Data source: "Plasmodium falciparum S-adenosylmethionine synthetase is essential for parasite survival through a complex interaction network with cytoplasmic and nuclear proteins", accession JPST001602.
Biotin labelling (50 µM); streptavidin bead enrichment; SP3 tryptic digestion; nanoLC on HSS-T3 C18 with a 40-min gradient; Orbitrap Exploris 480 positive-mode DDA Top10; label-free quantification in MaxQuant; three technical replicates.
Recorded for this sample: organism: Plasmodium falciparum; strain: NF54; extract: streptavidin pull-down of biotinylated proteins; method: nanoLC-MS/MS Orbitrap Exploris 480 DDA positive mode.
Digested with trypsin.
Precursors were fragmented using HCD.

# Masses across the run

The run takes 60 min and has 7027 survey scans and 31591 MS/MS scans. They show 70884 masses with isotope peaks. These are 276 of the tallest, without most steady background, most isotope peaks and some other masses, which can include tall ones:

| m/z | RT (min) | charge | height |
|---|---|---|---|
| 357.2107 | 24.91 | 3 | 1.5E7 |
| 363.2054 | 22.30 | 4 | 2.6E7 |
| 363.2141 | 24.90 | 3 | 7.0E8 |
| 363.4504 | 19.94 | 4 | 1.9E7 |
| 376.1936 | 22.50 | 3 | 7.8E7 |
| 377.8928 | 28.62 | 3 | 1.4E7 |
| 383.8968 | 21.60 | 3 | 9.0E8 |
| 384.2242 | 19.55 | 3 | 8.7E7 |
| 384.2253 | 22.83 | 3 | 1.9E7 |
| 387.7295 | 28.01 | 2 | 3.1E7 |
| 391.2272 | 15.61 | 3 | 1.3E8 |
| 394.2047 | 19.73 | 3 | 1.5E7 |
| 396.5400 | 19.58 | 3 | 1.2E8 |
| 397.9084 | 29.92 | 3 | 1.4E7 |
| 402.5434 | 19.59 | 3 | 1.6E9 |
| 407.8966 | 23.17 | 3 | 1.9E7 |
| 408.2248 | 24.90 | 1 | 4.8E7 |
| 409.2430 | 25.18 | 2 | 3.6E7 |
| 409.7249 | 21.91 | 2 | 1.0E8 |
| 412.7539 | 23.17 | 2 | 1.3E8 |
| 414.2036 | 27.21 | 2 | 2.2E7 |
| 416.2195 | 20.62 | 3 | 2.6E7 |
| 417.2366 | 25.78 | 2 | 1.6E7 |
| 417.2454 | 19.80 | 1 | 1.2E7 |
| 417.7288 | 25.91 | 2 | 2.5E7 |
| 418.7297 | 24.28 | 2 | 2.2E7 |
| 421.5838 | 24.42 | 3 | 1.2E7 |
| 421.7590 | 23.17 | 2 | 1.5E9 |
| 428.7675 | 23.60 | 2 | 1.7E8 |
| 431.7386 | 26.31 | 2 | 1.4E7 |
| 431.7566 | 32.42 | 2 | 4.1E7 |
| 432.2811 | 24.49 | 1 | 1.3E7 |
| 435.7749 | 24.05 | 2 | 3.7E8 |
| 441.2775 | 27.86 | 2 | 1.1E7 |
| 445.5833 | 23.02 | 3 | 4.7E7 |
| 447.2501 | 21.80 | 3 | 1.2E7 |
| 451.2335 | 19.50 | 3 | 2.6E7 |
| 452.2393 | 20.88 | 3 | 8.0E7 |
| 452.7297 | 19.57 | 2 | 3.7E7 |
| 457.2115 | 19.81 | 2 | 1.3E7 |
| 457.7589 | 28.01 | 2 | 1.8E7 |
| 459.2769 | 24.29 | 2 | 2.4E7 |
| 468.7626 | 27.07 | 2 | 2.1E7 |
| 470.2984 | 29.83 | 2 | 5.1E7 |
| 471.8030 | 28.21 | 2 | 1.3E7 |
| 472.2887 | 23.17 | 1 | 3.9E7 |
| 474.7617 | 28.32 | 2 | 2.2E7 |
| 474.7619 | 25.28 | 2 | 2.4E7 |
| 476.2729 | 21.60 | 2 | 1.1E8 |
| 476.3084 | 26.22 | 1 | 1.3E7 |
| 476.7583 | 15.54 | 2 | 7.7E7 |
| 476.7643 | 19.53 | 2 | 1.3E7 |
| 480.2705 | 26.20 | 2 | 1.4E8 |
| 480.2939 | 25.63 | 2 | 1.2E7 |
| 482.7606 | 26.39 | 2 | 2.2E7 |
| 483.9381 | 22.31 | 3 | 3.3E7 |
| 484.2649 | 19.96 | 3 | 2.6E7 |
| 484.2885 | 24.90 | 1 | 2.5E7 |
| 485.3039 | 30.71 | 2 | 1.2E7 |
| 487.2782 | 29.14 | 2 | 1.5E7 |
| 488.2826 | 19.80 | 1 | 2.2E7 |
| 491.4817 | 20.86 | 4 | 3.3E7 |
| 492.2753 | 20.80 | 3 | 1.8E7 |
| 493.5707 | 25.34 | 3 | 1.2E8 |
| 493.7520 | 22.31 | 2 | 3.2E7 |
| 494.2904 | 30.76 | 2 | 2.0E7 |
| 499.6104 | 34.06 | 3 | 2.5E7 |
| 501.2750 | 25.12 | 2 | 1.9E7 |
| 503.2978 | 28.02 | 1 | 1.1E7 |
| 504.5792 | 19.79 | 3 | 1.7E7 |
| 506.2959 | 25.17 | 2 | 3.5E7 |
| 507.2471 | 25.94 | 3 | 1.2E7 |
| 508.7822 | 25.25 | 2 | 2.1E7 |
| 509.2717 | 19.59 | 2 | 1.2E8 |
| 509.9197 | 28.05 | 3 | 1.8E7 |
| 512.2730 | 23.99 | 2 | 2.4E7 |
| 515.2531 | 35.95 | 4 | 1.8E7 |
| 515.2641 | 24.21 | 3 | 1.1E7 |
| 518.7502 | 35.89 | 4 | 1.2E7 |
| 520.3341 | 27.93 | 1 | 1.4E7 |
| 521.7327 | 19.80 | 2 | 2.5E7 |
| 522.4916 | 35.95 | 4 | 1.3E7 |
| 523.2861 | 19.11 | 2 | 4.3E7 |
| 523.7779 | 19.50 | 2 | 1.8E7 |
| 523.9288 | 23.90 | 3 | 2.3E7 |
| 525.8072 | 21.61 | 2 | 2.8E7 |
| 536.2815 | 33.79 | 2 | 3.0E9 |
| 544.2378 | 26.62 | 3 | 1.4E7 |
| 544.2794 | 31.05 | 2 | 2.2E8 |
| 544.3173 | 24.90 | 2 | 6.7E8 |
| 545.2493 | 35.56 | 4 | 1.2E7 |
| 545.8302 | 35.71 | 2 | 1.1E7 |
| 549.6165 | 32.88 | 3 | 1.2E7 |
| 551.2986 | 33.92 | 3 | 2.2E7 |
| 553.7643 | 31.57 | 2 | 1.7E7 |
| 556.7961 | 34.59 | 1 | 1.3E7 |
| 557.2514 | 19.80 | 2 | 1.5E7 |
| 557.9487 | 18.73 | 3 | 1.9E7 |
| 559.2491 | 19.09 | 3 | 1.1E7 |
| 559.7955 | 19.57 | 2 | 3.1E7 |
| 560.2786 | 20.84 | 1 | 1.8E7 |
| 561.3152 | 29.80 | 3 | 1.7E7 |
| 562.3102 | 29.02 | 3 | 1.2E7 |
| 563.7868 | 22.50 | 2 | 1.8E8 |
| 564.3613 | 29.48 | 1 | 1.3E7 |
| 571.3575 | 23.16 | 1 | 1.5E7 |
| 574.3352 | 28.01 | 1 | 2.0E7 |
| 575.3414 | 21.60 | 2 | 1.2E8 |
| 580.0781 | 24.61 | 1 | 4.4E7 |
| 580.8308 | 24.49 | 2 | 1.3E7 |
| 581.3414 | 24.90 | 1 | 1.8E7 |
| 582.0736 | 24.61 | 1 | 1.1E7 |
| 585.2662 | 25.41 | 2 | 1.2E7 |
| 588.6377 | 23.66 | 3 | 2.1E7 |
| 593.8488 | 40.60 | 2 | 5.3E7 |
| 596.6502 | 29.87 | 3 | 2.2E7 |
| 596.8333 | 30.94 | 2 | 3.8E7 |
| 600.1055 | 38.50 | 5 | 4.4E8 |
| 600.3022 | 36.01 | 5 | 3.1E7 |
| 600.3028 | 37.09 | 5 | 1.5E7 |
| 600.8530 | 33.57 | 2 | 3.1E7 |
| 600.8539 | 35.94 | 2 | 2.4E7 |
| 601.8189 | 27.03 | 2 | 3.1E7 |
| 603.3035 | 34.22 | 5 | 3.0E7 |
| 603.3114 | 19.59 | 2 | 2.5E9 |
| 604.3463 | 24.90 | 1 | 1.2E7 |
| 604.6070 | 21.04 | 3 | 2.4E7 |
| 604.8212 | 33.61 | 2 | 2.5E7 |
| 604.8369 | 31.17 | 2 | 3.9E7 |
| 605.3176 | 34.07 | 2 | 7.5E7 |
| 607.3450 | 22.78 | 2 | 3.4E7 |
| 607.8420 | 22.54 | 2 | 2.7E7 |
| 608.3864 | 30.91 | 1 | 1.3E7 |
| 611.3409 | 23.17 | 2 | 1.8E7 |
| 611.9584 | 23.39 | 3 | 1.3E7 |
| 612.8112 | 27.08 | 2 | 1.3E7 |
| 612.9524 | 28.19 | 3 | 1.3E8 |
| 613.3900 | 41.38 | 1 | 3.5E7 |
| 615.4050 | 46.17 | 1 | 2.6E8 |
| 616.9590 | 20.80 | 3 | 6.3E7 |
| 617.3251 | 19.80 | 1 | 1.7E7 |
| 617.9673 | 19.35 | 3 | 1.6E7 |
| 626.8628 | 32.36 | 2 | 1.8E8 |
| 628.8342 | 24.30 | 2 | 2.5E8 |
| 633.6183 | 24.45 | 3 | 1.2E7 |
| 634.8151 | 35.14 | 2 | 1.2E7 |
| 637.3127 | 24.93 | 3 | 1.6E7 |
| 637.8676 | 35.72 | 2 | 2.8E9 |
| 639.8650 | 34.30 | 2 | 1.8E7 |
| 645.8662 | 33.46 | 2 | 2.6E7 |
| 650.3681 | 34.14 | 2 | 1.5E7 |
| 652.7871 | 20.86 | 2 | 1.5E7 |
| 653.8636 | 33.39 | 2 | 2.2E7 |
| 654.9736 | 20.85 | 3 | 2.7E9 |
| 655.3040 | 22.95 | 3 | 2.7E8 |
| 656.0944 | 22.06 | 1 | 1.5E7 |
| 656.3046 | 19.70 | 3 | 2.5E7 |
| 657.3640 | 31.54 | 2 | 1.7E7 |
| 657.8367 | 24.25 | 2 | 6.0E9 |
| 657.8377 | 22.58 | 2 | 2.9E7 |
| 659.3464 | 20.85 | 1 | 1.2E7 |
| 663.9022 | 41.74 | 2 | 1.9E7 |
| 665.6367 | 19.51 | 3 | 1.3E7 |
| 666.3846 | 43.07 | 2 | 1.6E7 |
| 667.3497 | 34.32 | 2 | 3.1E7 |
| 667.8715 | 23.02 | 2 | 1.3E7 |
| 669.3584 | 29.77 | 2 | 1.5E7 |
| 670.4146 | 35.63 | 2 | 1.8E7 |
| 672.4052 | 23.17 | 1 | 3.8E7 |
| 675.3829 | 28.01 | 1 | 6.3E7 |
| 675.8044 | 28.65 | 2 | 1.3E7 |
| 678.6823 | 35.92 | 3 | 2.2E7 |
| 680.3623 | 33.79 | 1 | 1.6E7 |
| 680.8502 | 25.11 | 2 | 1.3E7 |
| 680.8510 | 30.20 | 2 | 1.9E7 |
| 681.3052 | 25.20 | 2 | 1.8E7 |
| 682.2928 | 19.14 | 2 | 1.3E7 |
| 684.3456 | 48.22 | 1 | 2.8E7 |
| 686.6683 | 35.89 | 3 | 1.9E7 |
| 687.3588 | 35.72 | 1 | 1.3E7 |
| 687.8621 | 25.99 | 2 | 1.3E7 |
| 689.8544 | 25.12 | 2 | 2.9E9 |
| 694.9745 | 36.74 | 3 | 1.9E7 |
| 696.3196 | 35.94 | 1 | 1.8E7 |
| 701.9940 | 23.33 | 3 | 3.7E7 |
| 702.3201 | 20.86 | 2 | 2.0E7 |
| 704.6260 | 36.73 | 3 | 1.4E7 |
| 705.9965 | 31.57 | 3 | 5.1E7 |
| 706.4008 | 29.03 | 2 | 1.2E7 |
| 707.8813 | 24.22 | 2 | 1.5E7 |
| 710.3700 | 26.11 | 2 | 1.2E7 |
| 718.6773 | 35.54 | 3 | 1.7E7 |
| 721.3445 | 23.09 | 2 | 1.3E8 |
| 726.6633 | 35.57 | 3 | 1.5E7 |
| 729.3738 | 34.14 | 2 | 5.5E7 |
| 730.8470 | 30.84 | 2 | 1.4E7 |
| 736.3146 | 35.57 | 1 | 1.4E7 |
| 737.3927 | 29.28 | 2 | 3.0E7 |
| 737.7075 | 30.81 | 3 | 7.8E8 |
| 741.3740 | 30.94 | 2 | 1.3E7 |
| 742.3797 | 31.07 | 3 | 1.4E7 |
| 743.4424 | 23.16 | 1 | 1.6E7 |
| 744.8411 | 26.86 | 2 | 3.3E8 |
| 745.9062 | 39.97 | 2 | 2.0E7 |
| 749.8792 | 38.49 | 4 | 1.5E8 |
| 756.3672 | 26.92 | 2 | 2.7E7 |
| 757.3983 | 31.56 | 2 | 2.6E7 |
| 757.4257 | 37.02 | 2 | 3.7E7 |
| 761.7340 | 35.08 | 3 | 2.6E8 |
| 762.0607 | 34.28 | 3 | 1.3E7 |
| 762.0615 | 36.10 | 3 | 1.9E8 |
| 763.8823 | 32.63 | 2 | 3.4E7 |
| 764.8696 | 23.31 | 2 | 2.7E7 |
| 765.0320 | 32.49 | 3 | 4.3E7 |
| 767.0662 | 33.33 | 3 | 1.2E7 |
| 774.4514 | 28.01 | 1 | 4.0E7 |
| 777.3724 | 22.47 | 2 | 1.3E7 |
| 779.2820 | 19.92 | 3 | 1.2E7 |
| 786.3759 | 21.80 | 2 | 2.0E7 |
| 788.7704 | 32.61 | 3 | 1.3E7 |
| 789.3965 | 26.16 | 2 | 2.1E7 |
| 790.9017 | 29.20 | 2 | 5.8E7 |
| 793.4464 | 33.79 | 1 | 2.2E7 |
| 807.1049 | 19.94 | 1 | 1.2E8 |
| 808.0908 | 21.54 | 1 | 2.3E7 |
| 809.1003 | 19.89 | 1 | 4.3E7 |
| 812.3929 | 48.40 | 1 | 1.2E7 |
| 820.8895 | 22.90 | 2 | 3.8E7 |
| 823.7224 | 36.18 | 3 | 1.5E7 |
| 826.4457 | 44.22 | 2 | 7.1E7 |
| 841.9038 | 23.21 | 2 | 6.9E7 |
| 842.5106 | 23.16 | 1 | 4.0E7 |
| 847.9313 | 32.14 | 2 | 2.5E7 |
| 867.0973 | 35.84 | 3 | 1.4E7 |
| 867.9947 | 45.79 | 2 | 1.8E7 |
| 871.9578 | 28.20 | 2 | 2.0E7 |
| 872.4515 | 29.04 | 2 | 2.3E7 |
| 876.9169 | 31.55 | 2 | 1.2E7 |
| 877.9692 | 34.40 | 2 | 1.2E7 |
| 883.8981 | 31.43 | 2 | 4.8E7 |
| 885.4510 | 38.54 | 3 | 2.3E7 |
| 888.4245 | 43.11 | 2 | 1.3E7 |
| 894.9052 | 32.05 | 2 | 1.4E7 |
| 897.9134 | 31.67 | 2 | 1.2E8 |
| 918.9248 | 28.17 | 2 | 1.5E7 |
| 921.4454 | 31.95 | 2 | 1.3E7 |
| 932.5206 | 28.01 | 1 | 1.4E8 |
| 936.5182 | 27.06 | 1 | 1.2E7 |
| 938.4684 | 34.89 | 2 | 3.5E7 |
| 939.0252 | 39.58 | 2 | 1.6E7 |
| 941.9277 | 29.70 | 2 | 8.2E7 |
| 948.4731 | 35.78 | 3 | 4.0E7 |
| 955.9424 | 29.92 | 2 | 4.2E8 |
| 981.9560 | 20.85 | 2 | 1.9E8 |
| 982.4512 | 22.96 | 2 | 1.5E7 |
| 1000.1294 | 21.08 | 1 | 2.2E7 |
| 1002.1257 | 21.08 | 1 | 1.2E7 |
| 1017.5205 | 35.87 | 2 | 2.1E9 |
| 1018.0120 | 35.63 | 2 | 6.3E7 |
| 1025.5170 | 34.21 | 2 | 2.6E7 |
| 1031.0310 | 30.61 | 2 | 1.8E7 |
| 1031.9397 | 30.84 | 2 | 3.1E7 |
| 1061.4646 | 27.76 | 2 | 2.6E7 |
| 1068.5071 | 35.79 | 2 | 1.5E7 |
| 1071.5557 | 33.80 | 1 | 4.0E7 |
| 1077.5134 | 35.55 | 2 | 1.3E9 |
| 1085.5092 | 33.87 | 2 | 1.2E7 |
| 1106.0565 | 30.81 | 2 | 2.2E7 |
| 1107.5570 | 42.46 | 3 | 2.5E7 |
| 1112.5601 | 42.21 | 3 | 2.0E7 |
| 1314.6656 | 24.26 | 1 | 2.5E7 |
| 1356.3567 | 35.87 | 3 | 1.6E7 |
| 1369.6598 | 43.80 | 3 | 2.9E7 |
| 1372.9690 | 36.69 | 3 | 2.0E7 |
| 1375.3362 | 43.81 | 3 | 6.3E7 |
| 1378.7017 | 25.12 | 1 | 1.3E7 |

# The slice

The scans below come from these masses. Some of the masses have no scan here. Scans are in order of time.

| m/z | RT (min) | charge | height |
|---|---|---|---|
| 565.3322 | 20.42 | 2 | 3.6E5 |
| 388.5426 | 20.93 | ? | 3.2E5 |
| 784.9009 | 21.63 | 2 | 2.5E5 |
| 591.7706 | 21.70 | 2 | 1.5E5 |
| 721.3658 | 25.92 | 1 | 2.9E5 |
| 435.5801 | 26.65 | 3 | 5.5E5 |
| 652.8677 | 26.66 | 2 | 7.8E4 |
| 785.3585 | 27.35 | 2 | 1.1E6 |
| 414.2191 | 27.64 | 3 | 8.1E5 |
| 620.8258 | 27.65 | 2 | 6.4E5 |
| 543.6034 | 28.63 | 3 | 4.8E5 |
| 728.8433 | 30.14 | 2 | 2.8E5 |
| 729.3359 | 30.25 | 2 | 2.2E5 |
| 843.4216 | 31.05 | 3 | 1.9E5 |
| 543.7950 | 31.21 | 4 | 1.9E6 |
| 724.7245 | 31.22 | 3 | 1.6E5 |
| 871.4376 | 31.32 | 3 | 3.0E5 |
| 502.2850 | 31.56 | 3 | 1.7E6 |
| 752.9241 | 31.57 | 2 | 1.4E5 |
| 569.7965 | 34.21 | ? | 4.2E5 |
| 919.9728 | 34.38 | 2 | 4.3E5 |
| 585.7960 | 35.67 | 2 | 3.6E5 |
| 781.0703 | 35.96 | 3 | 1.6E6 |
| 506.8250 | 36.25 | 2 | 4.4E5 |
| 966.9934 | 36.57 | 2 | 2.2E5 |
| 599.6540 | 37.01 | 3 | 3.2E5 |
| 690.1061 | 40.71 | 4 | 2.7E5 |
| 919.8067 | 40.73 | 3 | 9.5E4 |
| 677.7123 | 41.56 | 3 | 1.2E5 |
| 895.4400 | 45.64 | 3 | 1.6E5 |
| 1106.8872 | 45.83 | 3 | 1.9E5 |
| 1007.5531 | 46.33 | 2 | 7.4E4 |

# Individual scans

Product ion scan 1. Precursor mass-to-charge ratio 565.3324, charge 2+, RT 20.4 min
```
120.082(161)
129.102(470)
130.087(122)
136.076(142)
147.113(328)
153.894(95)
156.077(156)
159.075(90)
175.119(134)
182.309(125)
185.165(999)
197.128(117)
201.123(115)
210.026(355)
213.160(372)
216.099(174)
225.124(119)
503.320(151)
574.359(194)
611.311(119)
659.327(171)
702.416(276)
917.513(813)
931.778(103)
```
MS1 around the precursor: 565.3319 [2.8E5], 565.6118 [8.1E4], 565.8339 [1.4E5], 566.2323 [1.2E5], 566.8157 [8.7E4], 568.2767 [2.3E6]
Ranked matches:
#1 VLSQQAASVVK, probability 0.90
Peak identities:
129.102	y1-H2O
130.087	y1-NH3
147.113	y1
185.165	a2
201.123	internal LS
213.160	b2
216.099	internal SQ
503.320	y5
574.359	y6
702.416	y7
917.513	y9

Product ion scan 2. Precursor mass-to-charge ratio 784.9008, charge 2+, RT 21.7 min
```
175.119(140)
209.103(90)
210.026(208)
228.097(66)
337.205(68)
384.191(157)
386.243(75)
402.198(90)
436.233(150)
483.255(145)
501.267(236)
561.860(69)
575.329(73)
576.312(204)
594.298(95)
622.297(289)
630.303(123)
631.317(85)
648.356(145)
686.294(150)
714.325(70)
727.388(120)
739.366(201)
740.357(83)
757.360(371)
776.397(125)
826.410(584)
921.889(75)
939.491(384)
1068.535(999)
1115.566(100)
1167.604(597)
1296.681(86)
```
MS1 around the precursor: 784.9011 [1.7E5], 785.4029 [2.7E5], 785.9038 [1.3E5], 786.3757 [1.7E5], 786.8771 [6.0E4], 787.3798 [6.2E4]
Ranked matches:
#1 DGTKVEISYGSGTVR, probability 0.99
Peak identities:
175.119	y1
384.191	b4-H2O
386.243	internal GTKV
402.198	b4
483.255	b5-H2O
501.267	b5
576.312	y6
630.303	b6
648.356	y12++
727.388	y14++
739.366	y7
776.397	p-NH3++
826.410	y8
939.491	y9
1068.535	y10
1167.604	y11

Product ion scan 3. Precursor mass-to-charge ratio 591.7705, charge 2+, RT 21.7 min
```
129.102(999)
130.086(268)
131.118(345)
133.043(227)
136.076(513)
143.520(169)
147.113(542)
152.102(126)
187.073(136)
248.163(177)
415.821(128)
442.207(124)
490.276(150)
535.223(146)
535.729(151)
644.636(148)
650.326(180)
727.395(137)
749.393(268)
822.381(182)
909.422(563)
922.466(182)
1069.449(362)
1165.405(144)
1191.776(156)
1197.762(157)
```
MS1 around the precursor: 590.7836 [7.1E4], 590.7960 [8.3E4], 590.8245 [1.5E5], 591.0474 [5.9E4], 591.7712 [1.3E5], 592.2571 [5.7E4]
Ranked matches:
#1 IC(+57.02)C(+57.02)VC(+57.02)LETK, probability 0.99
Peak identities:
129.102	y1-H2O
130.086	y1-NH3
133.043	immonium C(cam)
147.113	y1
248.163	y2
535.223	y8++
535.729	y8++ M+1
650.326	y5
749.393	y6
909.422	y7
1069.449	y8

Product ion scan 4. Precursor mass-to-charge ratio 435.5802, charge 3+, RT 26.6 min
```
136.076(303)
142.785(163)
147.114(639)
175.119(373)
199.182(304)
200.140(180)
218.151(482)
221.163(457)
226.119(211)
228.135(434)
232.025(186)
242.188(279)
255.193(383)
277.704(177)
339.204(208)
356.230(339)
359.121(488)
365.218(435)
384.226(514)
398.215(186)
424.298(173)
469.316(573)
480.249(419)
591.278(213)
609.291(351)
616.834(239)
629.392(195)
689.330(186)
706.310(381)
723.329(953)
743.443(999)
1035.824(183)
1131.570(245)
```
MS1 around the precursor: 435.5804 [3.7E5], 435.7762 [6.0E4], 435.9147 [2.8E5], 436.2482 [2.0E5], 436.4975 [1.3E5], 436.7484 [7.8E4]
Ranked matches:
#1 LKNILNEDFAK, probability 0.99
Peak identities:
147.114	y1
200.140	y2-H2O
218.151	y2
228.135	internal NI
242.188	b2
339.204	b3-NH3
356.230	b3
359.121	internal NED
365.218	y3
469.316	b4
480.249	y4
591.278	y5-H2O
609.291	y5
706.310	y6-NH3
723.329	y6

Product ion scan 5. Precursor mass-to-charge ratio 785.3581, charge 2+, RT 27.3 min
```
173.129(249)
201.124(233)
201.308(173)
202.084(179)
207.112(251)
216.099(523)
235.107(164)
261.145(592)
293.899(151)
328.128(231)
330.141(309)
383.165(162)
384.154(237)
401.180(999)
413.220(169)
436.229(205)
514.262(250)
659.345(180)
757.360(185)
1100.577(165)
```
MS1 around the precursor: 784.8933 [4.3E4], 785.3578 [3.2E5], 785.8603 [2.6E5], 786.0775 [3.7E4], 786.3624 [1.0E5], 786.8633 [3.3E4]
Ranked matches:
#1 TNNAISFESNSGSLE, probability 0.90
Peak identities:
173.129	internal IS-CO
201.124	internal IS
202.084	internal SN
207.112	internal SF-CO
216.099	b2
235.107	internal SF
261.145	y2
330.141	b3
383.165	b4-H2O
384.154	b4-NH3
401.180	b4
514.262	b5

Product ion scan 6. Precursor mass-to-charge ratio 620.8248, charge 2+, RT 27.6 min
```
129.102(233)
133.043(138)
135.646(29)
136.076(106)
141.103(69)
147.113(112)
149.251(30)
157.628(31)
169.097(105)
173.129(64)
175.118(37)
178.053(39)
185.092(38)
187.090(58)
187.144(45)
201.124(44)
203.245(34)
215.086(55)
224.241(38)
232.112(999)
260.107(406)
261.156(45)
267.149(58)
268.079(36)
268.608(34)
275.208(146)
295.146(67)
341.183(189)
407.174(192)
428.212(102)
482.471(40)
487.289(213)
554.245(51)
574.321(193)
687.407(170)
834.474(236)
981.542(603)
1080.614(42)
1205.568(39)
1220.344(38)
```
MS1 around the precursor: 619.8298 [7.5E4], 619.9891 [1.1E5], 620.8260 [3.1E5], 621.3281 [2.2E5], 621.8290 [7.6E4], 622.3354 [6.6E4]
Ranked matches:
#1 C(+57.02)VFFISPDKK, probability 0.99
Peak identities:
129.102	y1-H2O
133.043	a1
147.113	y1
173.129	internal IS-CO
185.092	internal SP
201.124	internal IS
232.112	a2
260.107	b2
267.149	internal FF-CO
275.208	y2
295.146	internal FF
341.183	internal PDK
407.174	b3
428.212	internal SPDK
487.289	y4
554.245	b4
574.321	y5
687.407	y6
834.474	y7
981.542	y8
1080.614	y9

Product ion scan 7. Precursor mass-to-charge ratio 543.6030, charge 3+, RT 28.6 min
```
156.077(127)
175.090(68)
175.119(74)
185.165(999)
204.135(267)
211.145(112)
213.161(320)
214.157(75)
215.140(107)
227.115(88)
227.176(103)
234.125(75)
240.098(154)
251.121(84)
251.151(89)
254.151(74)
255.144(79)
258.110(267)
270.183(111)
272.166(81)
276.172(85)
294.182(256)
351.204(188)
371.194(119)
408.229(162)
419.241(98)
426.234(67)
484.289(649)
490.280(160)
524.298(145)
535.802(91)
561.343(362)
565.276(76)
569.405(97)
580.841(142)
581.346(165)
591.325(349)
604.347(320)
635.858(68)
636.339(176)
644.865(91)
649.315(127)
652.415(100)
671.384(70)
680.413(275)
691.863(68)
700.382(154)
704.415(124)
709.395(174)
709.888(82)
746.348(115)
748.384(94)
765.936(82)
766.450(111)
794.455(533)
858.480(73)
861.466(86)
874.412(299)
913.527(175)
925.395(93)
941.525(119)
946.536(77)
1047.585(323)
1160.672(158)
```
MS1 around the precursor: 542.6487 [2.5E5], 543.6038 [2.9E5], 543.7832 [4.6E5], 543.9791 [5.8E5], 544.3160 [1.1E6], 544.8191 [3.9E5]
Ranked matches:
#1 KC(+57.02)IYAC(+57.02)ELTAFPR, probability 0.90
Peak identities:
175.119	y1
255.144	y2-NH3
408.229	y7-H2O++
419.241	y3
490.280	y4
565.276	b4
591.325	y5
704.415	y6
925.395	b7
Looks chimeric with: VLEQLTEQKPIFGK/3 at m/z 543.98, with y2 204.135, b2 213.161, y3 351.204, y5 561.343, y8 946.536, y9 1047.585, y10 1160.672

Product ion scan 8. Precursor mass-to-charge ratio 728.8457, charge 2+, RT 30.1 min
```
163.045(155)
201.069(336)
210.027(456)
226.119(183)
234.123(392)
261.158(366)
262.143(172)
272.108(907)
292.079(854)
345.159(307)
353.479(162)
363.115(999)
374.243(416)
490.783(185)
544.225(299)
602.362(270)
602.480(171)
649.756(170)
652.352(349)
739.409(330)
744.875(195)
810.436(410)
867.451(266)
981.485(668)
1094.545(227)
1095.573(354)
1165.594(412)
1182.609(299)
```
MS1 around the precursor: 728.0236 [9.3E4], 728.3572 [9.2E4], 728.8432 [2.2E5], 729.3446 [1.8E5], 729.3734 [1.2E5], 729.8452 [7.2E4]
Ranked matches:
#1 MC(+57.02)AINGGTFMLNK, probability 0.99
Peak identities:
261.158	y2
292.079	b2
345.159	internal C(+57.02)AI
363.115	b3
374.243	y3
652.352	y5
867.451	y8
981.485	y9
1094.545	y10
1165.594	y11

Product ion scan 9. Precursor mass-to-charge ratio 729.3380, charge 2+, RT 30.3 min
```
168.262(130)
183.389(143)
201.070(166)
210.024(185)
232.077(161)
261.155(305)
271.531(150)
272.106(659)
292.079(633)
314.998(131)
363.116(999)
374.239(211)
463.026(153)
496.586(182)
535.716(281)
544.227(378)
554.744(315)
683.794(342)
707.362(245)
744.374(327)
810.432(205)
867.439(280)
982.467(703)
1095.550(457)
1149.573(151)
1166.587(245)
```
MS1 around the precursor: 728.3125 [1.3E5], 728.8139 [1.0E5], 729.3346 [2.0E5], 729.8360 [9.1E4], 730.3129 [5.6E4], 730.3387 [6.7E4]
Against scan 8, this peptide measures about 0.98 Da heavier. Recurring here: scan 8's b2, b3, y2, y3 and y8. Moved by the same mass: that scan's y9 to 982.467, y10 to 1095.550, y11 to 1166.587.
Ranked matches:
#1 MC(+57.02)AIN(+0.98)GGTFMLNK, probability 0.99
Peak identities:
232.077	internal C(+57.02)A
261.155	y2
292.079	b2
363.116	b3
374.239	y3
867.439	y8
982.467	y9
1095.550	y10
1166.587	y11

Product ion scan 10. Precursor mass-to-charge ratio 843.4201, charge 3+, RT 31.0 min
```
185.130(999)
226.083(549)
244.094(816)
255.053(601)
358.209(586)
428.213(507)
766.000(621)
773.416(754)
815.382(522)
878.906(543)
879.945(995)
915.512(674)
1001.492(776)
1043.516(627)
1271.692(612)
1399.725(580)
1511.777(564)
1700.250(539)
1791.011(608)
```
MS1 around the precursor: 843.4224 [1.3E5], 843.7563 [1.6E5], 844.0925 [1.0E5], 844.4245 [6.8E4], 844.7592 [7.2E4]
Ranked matches:
#1 LAENVNEVMEQNELALNMKNPK, probability 0.90
Peak identities:
185.130	b2
226.083	internal EN-H2O
244.094	internal EN
358.209	y3
428.213	b4
879.945	y15++
915.512	y8
1001.492	y17++
1271.692	y11
1399.725	y12
1511.777	y13-NH3

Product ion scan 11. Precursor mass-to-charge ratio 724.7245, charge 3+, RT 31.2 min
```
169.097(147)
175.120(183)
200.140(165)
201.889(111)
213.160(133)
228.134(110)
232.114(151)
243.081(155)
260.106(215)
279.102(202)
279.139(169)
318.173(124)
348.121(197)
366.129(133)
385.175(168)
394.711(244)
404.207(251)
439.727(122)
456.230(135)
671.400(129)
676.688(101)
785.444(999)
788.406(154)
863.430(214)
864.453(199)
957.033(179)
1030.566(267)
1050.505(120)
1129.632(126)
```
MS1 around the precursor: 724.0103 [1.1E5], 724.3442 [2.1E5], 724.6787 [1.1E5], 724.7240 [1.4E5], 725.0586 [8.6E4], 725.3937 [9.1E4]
Ranked matches:
#1 VC(+57.02)ETIPMVLVGNKVDVKDR, probability 0.90
Peak identities:
175.120	y1
213.160	internal VL
232.114	a2
260.106	b2
671.400	y12++
785.444	y14++
957.033	y17++
1030.566	y9
1129.632	y10

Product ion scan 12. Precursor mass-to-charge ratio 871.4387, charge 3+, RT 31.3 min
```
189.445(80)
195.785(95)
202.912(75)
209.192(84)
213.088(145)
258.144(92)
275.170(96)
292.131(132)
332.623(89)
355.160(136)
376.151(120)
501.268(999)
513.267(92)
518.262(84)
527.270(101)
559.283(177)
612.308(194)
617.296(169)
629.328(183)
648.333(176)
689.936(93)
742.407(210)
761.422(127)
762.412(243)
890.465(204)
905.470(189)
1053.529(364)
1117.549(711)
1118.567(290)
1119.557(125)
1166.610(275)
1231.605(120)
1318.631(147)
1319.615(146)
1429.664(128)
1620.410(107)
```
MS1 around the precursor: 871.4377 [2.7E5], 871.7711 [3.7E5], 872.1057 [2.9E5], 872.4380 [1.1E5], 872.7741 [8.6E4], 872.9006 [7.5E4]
Ranked matches:
#1 YQDKLIEYIQSNPDYIQPEQK, probability 0.99
Peak identities:
213.088	internal PD
258.144	y2-NH3
275.170	y2
292.131	b2
355.160	internal QPE
376.151	internal PDY
501.268	y4
518.262	b8-H2O++
527.270	b8++
559.283	y9++
612.308	y5-NH3
617.296	internal PDYIQ
629.328	y5
648.333	b5
742.407	y6
761.422	b6
890.465	b7
905.470	y7
1053.529	b8
1117.549	y9
1166.610	b9
1231.605	y10
1318.631	y11
1429.664	y12-NH3

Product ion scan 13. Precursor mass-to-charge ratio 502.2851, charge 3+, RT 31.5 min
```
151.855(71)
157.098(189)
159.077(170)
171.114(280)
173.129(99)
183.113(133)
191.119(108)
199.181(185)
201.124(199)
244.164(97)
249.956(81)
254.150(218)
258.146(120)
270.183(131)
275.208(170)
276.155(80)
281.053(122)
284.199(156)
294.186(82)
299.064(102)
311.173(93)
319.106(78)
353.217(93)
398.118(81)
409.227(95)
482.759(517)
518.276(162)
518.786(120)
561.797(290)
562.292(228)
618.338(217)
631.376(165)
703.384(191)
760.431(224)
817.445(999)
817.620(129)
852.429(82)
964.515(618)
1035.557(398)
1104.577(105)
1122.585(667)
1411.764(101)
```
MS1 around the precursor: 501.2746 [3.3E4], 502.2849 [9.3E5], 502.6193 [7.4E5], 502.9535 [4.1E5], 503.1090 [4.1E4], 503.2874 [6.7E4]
Ranked matches:
#1 VGILSAFGEENLKK, probability 0.99
Peak identities:
157.098	b2
159.077	internal SA
171.114	internal GI
173.129	internal LS-CO
183.113	internal LS-H2O
201.124	internal LS
270.183	b3
275.208	y2
284.199	internal GIL
409.227	y7++
482.759	y8++
518.276	y9++
561.797	y10++
618.338	y11++
631.376	y5
703.384	y13++
760.431	y6
817.445	y7
964.515	y8
1035.557	y9
1104.577	y10-H2O
1122.585	y10

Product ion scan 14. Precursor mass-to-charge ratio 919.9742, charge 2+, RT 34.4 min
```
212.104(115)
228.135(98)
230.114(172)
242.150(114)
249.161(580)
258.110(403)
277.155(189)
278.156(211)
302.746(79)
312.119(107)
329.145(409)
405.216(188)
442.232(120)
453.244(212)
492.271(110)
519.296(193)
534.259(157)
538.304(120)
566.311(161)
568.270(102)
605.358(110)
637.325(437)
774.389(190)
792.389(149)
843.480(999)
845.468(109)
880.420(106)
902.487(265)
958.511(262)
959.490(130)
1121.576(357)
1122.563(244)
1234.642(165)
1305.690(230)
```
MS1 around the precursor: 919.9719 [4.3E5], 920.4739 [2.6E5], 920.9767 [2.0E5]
Ranked matches:
#1 YIQEALYDPNIQIMK, probability 0.99
Peak identities:
212.104	internal PN
228.135	internal NI
230.114	internal QE-CO
242.150	internal IQ
249.161	a2
258.110	internal QE
277.155	b2
278.156	y2
329.145	internal QEA
405.216	b3
442.232	internal IQEA
519.296	y4
534.259	b4
843.480	y7
958.511	y8
1121.576	y9
1234.642	y10
1305.690	y11

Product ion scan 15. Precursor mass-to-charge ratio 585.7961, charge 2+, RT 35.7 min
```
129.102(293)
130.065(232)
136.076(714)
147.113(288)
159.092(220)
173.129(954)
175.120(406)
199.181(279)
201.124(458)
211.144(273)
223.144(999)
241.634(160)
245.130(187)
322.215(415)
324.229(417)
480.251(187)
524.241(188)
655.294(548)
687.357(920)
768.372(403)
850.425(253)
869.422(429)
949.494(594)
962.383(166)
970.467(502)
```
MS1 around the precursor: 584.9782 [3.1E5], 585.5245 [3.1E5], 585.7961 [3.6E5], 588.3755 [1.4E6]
Ranked matches:
#1 SLTTLMDSFR, probability 0.99
Peak identities:
173.129	a2
175.120	y1
201.124	b2
524.241	y4
655.294	y5
768.372	y6
869.422	y7
970.467	y8

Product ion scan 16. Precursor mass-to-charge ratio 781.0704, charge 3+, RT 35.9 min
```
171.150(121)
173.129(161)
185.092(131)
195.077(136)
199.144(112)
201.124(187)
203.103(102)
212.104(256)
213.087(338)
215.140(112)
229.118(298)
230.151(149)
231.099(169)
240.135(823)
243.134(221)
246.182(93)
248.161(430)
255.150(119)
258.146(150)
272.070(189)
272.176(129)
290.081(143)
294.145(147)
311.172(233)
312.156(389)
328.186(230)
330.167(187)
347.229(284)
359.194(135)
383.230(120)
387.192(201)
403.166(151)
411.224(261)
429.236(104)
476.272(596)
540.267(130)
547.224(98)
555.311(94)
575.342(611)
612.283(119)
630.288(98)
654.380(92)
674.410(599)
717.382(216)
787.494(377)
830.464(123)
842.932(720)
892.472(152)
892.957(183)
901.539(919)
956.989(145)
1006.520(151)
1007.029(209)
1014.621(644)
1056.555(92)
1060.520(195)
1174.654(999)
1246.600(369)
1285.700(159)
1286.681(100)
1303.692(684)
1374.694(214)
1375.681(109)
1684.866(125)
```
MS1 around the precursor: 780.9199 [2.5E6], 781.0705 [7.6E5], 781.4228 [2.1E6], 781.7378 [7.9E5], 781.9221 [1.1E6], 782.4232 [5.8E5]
Ranked matches:
#1 ETVVEVPNVKWDDIGGLDEVK, probability 0.99
Peak identities:
203.103	a2
213.087	b2-H2O
231.099	b2
246.182	y2
311.172	internal VPN
312.156	b3-H2O
328.186	internal VVE
330.167	b3
359.194	y7++
411.224	b4-H2O
429.236	b4
540.267	b5-H2O
717.382	y7
830.464	y8
842.932	y15++
892.472	y16++
956.989	y17++
1006.520	y18++
1007.029	y18++ M+1
1060.520	y10
1246.600	y11
1374.694	y12
1684.866	y15

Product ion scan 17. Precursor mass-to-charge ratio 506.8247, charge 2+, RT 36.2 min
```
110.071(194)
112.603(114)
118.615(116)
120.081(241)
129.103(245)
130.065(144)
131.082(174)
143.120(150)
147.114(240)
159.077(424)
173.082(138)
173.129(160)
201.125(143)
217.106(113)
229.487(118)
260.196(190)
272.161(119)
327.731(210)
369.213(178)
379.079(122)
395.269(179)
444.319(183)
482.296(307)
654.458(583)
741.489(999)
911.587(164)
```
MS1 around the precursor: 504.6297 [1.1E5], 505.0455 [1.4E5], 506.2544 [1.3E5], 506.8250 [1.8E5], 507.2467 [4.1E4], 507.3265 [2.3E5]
Ranked matches:
#1 TGISPLALIK, probability 0.99
Peak identities:
129.103	y1-H2O
131.082	a2
147.114	y1
159.077	b2
173.129	internal IS-CO
201.125	internal IS
260.196	y2
272.161	b3
327.731	y6++
369.213	internal SPLA
395.269	internal PLAL
444.319	y4
654.458	y6
741.489	y7
911.587	y9

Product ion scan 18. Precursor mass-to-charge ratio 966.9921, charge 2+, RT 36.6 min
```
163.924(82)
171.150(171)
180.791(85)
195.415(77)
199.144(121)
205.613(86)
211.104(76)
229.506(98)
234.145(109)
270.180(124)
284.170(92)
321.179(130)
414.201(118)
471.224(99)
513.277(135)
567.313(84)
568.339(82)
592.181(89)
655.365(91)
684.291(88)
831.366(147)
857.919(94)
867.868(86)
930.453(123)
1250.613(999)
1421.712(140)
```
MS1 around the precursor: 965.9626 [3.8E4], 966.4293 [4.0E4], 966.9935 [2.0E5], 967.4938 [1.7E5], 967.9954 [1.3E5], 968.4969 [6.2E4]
Ranked matches:
#1 VVADGAGLPGEDWVFVSSK, probability 0.90
Peak identities:
171.150	a2
199.144	b2
234.145	y2
270.180	b3
321.179	y3
567.313	y5
1250.613	y11

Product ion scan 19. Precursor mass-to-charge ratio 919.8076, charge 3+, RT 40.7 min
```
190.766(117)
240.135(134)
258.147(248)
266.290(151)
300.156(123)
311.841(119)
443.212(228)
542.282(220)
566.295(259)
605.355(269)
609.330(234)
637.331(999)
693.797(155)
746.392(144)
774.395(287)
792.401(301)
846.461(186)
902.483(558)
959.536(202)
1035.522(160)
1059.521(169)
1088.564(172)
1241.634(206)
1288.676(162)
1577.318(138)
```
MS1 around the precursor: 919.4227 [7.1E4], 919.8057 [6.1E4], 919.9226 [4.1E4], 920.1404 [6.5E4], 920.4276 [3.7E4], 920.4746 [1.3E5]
Ranked matches:
#1 VAEELVEKVDEEVAEELVEKVDEK, probability 0.90
Peak identities:
258.147	y2-H2O
300.156	b3
443.212	internal AEEL
542.282	b5
846.461	y7
959.536	y8
1088.564	y9
1241.634	b11
1288.676	y11

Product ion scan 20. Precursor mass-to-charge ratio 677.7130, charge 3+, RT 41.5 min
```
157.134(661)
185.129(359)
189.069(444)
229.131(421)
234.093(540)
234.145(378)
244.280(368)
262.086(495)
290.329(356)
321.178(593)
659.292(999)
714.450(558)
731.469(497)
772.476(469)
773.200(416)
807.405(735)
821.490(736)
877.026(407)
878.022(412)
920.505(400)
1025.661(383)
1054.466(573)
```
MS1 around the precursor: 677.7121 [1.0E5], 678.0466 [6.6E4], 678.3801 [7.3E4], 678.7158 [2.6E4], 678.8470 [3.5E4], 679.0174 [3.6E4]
Ranked matches:
#1 C(+57.02)TQVDINEKVIALLLSSK, probability 0.90
Peak identities:
234.093	a2
234.145	y2
262.086	b2
321.178	y3
714.450	y13++
731.469	y7
821.490	y15++
877.026	y16-NH3++

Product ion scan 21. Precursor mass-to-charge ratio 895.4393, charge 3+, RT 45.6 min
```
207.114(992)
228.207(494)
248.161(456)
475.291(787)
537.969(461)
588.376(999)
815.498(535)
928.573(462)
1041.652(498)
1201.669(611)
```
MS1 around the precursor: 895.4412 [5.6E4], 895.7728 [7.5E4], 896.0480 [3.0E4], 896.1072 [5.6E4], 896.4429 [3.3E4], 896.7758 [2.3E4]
Ranked matches:
#1 SFDKDDESQMNVSC(+57.02)LLNILNITK, probability 0.90
Peak identities:
207.114	a2
248.161	y2
475.291	y4
588.376	y5
815.498	y7
928.573	y8
1041.652	y9

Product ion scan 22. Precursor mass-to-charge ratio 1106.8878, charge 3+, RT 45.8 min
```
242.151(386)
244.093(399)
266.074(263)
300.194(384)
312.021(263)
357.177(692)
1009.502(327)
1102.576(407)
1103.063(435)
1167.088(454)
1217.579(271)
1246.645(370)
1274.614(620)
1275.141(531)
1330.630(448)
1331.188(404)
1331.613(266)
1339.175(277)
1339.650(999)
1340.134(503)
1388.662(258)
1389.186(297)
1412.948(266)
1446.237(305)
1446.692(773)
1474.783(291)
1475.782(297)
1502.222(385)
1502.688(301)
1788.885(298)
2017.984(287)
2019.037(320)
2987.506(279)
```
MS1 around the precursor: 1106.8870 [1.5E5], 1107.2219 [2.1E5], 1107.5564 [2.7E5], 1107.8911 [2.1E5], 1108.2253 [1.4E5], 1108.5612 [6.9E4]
Ranked matches:
#1 SVIQDVENTESVTEEIAEVDKSVIEEAVEK, probability 0.90
Peak identities:
300.194	b3
357.177	internal IQD
1009.502	y18++
1102.576	y20++
1167.088	y21++
1246.645	y11
1274.614	y23++
1330.630	y24-NH3++
1339.175	y24++
1388.662	y25++
1474.783	y13
1475.782	y13 M+1
2017.984	y18

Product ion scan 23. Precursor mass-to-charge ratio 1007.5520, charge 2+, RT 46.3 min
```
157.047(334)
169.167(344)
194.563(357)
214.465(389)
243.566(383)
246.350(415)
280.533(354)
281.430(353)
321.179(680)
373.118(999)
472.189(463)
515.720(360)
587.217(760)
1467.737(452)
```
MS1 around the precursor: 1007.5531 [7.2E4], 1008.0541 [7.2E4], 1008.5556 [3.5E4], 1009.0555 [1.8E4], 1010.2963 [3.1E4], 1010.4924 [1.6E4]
Ranked matches:
#1 C(+57.02)TQ(-17.03)VDINEKVIALLLSSK, probability 0.40
Peak identities:
321.179	y3
373.118	b3
472.189	b4
587.217	b5

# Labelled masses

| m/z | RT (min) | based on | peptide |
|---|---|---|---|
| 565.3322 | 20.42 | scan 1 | VLSQQAASVVK |
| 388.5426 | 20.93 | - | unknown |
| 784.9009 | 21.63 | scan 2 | DGTKVEISYGSGTVR |
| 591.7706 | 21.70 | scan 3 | IC(+57.02)C(+57.02)VC(+57.02)LETK |
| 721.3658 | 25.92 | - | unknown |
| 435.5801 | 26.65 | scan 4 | LKNILNEDFAK |
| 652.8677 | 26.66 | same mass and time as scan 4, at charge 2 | LKNILNEDFAK |
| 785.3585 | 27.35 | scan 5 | TNNAISFESNSGSLE |
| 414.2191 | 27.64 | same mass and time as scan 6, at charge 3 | C(+57.02)VFFISPDKK |
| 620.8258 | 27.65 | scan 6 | C(+57.02)VFFISPDKK |
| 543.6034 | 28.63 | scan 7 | KC(+57.02)IYAC(+57.02)ELTAFPR |
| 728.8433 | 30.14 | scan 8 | MC(+57.02)AINGGTFMLNK |
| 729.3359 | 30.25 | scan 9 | MC(+57.02)AIN(+0.98)GGTFMLNK |
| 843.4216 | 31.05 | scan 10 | LAENVNEVMEQNELALNMKNPK |
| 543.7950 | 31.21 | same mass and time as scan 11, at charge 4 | VC(+57.02)ETIPMVLVGNKVDVKDR |
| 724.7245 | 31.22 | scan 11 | VC(+57.02)ETIPMVLVGNKVDVKDR |
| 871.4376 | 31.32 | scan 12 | YQDKLIEYIQSNPDYIQPEQK |
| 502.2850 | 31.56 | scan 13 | VGILSAFGEENLKK |
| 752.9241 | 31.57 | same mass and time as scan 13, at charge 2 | VGILSAFGEENLKK |
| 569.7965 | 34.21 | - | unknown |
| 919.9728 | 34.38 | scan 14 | YIQEALYDPNIQIMK |
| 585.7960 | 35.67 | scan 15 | SLTTLMDSFR |
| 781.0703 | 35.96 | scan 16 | ETVVEVPNVKWDDIGGLDEVK |
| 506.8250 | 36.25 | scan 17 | TGISPLALIK |
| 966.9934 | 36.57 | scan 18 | VVADGAGLPGEDWVFVSSK |
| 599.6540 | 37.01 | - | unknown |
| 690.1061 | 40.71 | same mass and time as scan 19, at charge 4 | VAEELVEKVDEEVAEELVEKVDEK |
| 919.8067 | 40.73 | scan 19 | VAEELVEKVDEEVAEELVEKVDEK |
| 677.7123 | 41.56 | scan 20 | C(+57.02)TQVDINEKVIALLLSSK |
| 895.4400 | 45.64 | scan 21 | SFDKDDESQMNVSC(+57.02)LLNILNITK |
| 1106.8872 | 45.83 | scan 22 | SVIQDVENTESVTEEIAEVDKSVIEEAVEK |
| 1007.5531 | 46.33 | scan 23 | C(+57.02)TQ(-17.03)VDINEKVIALLLSSK (only a guess) |